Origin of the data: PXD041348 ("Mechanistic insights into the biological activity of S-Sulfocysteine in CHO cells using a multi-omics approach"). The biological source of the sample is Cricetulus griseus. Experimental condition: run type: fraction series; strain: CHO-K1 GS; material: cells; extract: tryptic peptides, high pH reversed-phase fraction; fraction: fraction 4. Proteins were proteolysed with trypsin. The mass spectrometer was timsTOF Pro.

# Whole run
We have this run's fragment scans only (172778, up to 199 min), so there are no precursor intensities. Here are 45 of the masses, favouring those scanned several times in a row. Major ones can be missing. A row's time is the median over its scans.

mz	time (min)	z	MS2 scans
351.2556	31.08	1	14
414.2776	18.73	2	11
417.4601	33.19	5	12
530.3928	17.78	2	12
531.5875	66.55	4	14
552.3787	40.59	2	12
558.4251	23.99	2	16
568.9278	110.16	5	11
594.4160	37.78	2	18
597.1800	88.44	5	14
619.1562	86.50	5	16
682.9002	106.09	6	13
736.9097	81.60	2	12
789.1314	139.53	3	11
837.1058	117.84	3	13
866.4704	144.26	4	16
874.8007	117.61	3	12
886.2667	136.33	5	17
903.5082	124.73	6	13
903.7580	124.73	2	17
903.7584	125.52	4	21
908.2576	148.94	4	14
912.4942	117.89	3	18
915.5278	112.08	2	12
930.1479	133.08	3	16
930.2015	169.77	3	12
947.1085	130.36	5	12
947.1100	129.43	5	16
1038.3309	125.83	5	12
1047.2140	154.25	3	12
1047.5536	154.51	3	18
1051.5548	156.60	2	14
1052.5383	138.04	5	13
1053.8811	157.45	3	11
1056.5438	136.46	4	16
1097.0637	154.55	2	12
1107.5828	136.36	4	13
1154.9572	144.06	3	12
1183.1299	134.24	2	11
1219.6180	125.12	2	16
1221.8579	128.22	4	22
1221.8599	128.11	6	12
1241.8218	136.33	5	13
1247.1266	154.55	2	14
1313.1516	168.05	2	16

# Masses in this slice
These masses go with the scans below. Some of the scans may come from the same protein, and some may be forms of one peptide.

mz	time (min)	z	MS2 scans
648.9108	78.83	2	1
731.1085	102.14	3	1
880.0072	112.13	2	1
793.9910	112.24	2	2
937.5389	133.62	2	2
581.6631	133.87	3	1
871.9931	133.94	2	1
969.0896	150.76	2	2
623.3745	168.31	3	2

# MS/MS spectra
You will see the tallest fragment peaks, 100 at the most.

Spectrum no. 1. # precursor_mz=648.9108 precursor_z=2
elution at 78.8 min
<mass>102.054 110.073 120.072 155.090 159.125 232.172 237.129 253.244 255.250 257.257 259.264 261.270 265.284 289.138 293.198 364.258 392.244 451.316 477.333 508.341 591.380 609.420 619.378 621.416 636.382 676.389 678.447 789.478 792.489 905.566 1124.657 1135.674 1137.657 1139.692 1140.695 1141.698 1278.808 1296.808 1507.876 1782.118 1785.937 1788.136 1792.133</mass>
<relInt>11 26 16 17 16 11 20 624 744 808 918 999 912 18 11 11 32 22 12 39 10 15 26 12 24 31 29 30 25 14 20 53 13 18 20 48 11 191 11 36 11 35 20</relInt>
Candidates, best first:
1) (tmtpro)-SINGLGK(tmtpro) (prob. 90%)
Interpreted peaks: 451.316 [y1] | 508.341 [y2] | 621.416 [y3] | 678.447 [y4] | 792.489 [y5] | 905.566 [y6] | 392.244 [b1] | 619.378 [b3] | 676.389 [b4] | 789.478 [b5] | 364.258 [a1] | 477.333 [a2] | 591.380 [a3] | 1296.808 [precursor]

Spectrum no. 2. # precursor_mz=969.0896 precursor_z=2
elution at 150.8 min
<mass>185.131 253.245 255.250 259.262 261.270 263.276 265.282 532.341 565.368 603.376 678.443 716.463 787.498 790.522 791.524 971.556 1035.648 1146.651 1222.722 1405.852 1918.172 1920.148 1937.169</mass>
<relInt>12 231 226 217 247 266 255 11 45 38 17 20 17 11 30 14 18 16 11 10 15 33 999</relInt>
Candidates, best first:
1) (tmtpro)-QVALADMILINK(tmtpro) (prob. 90%)
Interpreted peaks: 565.368 [y2] | 678.443 [y3] | 791.524 [y4] | 1035.648 [y6] | 1405.852 [y10] | 532.341 [b2] | 603.376 [b3] | 716.463 [b4] | 787.498 [b5] | 1146.651 [b8] | 1937.169 [precursor]

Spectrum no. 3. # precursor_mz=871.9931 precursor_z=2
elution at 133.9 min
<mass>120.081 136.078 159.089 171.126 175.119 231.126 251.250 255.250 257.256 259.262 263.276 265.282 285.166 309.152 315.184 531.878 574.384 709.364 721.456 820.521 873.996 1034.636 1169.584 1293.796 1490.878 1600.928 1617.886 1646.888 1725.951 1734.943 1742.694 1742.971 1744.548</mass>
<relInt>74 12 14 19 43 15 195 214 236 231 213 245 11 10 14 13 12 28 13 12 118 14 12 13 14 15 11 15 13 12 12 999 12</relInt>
Candidates, best first:
1) (tmtpro)-AVVFVVDSATFQR (prob. 90%)
Interpreted peaks: 175.119 [y1] | 709.364 [y6] | 1169.584 [y10] | 574.384 [b3] | 721.456 [b4] | 820.521 [b5] | 1034.636 [b7] | 285.166 [y2-H2O] | 1742.971 [precursor] | 120.081 [immonium F]

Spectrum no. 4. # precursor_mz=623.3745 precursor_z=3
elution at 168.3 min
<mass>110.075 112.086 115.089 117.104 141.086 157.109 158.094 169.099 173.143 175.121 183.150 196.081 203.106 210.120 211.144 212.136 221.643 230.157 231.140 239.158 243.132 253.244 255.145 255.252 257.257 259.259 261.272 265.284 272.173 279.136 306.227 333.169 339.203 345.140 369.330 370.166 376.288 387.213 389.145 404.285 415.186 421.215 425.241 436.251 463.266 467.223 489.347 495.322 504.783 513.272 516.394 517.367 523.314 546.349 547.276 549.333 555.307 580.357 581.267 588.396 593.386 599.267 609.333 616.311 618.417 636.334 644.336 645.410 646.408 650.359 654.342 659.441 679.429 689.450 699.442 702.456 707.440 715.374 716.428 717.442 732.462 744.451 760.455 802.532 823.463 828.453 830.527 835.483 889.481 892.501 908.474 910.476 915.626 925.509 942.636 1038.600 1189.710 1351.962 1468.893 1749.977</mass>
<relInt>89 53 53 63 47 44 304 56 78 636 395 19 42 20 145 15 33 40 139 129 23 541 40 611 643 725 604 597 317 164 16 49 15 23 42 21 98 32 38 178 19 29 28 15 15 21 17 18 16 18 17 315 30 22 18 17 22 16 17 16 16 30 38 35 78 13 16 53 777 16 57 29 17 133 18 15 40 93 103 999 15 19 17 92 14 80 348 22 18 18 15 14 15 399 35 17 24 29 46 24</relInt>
Candidates, best first:
1) (tmtpro)-VLEAILPLVQTDPR (prob. 99%)
Interpreted peaks: 175.121 [y1] | 272.173 [y2] | 616.311 [y5] | 715.374 [y6] | 828.453 [y7] | 925.509 [y8] | 463.266 [y8++] | 1038.600 [y9] | 404.285 [b1] | 517.367 [b2] | 646.408 [b3] | 717.442 [b4] | 830.527 [b5] | 157.109 [y1-H2O] | 158.094 [y1-NH3] | 255.145 [y2-NH3] | 370.166 [y3-NH3] | 599.267 [y5-NH3] | 908.474 [y8-NH3] | 699.442 [b4-H2O] | 376.288 [a1] | 618.417 [a3] | 689.450 [a4] | 802.532 [a5] | 183.150 [int LP-CO] | 211.144 [int LP] | 243.132 [int LE] | 345.140 [int QTD] | 654.342 [int PLVQTD] | 112.086 [immonium R-NH3]

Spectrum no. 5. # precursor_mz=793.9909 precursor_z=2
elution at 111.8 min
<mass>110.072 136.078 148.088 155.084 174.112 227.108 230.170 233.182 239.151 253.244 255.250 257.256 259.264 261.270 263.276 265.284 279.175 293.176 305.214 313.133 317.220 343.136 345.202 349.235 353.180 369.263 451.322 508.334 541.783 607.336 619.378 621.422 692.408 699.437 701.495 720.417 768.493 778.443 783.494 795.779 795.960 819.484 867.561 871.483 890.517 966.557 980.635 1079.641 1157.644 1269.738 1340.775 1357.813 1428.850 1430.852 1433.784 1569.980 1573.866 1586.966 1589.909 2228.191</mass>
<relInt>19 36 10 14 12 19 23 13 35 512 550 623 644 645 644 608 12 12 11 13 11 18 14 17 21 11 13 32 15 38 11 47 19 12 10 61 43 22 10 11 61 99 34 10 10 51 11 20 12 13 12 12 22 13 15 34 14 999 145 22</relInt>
Candidates, best first:
1) (tmtpro)-SSQLVFIGK(tmtpro) (prob. 90%)
Interpreted peaks: 451.322 [y1] | 508.334 [y2] | 621.422 [y3] | 768.493 [y4] | 867.561 [y5] | 980.635 [y6] | 607.336 [b3] | 720.417 [b4] | 819.484 [b5] | 966.557 [b6] | 1079.641 [b7] | 1586.966 [precursor] | 305.214 [cleaved tag]

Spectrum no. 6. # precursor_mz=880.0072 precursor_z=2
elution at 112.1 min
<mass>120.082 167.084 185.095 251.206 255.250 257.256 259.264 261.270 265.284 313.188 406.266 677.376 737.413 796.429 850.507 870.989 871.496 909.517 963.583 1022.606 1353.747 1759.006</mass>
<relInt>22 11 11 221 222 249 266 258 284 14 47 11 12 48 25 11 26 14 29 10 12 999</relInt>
Candidates, best first:
1) (tmtpro)-TPSFLIAC(cam)NK(tmtpro) (prob. 90%)
Interpreted peaks: 796.429 [y4] | 909.517 [y5] | 1022.606 [y6] | 1353.747 [y9] | 677.376 [y9++] | 406.266 [b1] | 737.413 [b4] | 850.507 [b5] | 963.583 [b6] | 870.989 [precursor-H2O++] | 871.496 [precursor-NH3++] | 1759.006 [precursor] | 120.082 [immonium F]

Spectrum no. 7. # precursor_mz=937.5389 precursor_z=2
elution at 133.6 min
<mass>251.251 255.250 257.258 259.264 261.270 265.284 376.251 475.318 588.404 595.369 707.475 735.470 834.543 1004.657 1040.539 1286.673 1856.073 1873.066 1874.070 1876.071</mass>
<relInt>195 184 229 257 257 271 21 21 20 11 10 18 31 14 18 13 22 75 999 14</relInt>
Candidates, best first:
1) (tmtpro)-AVLFVGLC(cam)DSGK(tmtpro) (prob. 90%)
Interpreted peaks: 595.369 [y3] | 1040.539 [y7] | 1286.673 [y9] | 376.251 [b1] | 475.318 [b2] | 588.404 [b3] | 735.470 [b4] | 834.543 [b5] | 1004.657 [b7] | 707.475 [a4] | 1874.070 [precursor]

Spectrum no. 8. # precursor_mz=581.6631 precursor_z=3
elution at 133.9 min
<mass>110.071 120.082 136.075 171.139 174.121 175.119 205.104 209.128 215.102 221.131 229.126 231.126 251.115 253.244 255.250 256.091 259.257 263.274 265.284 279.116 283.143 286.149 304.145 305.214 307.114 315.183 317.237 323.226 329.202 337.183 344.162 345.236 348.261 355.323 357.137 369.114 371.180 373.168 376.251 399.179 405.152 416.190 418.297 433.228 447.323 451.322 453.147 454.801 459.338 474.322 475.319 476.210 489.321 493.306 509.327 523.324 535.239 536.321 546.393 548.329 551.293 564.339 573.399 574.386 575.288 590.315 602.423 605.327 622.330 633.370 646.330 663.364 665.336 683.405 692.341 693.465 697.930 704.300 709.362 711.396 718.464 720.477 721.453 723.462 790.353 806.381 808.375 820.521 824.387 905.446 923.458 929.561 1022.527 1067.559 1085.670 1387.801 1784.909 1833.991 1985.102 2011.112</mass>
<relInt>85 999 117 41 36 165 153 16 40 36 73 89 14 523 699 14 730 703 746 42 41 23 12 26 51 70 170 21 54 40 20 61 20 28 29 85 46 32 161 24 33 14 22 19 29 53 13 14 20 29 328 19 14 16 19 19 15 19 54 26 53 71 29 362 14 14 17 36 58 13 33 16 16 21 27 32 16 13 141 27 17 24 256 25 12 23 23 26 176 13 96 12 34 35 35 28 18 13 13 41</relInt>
Same neutral mass as scan 3, in a different charge state and at about the same time. The peaks in common include scan 3's b3, b4, b5, y1 and y6.
Candidates, best first:
1) (tmtpro)-AVVFVVDSATFQR (prob. 99%)
Interpreted peaks: 175.119 [y1] | 551.293 [y4] | 622.330 [y5] | 709.362 [y6] | 824.387 [y7] | 923.458 [y8] | 1022.527 [y9] | 376.251 [b1] | 475.319 [b2] | 574.386 [b3] | 721.453 [b4] | 820.521 [b5] | 286.149 [y2-NH3] | 692.341 [y6-NH3] | 806.381 [y7-H2O] | 905.446 [y8-H2O] | 447.323 [a2] | 546.393 [a3] | 693.465 [a4] | 120.082 [immonium F] | 305.214 [cleaved tag]

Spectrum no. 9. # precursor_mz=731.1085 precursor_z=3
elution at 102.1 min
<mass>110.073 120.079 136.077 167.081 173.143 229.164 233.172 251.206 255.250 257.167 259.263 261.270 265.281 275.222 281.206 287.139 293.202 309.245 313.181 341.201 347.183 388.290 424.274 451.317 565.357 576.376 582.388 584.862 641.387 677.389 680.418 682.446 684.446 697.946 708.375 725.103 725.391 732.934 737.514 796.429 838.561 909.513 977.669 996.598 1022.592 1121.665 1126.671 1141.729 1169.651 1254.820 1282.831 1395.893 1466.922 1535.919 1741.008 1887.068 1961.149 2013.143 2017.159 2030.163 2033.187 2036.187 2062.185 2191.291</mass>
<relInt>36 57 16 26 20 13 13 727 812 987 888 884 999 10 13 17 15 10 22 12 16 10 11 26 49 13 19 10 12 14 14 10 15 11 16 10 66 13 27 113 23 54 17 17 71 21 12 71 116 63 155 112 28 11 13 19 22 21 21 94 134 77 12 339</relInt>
Relative to scan 6, this peptide measures about 432.30 Da heavier. Shared peaks include that scan's y4, y5, y6 and y9++. Moved by the same mass: scan 6's b1 to 838.561 (b2 here), b6 to 1395.893 (b7 here).
Candidates, best first:
1) (tmtpro)-K(tmtpro)TPSFLIAC(cam)NK(tmtpro) (prob. 90%)
Interpreted peaks: 451.317 [y1] | 565.357 [y2] | 725.391 [y3] | 796.429 [y4] | 909.513 [y5] | 1022.592 [y6] | 1169.651 [y7] | 677.389 [y9++] | 737.514 [b1] | 838.561 [b2] | 1395.893 [b7] | 1466.922 [b8] | 1741.008 [b10] | 708.375 [y3-NH3] | 725.103 [precursor-H2O+++] | 2191.291 [precursor] | 120.079 [immonium F]

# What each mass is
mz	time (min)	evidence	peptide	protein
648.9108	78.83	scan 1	(tmtpro)-SINGLGK(tmtpro)	COBW domain-containing protein 1 isoform X3 (A0A8C2MPR7)
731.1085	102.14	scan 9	(tmtpro)-K(tmtpro)TPSFLIAC(cam)NK(tmtpro)	Signal recognition particle receptor subunit beta (A0A9J7JXU9)
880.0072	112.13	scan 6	(tmtpro)-TPSFLIAC(cam)NK(tmtpro)	Signal recognition particle receptor subunit beta (A0A9J7JXU9)
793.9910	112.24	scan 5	(tmtpro)-SSQLVFIGK(tmtpro)	COBW domain-containing protein 1 isoform X3 (A0A8C2MPR7)
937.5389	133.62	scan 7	(tmtpro)-AVLFVGLC(cam)DSGK(tmtpro)	Signal recognition particle receptor subunit beta (A0A9J7JXU9)
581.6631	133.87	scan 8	(tmtpro)-AVVFVVDSATFQR	Signal recognition particle receptor subunit beta (A0A9J7JXU9)
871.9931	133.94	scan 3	(tmtpro)-AVVFVVDSATFQR	Signal recognition particle receptor subunit beta (A0A9J7JXU9)
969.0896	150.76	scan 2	(tmtpro)-QVALADMILINK(tmtpro)	COBW domain-containing protein 1 isoform X3 (A0A8C2MPR7)
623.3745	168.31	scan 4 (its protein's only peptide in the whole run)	(tmtpro)-VLEAILPLVQTDPR	Rapgef1 (rests on one peptide)

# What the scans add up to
- Scans 1, 2 and 5: 3 peptides of COBW domain-containing protein 1 isoform X3 (LOC100765393, A0A8C2MPR7). These scans cover residues 191-202, 220-226 and 351-359 of its 393 residues.
- Scans 3, 6, 7, 8 and 9: 4 peptides of Signal recognition particle receptor subunit beta (LOC100767241, A0A9J7JXU9). These scans cover residues 775-786, 847-859 and 880-890 of its 980 residues.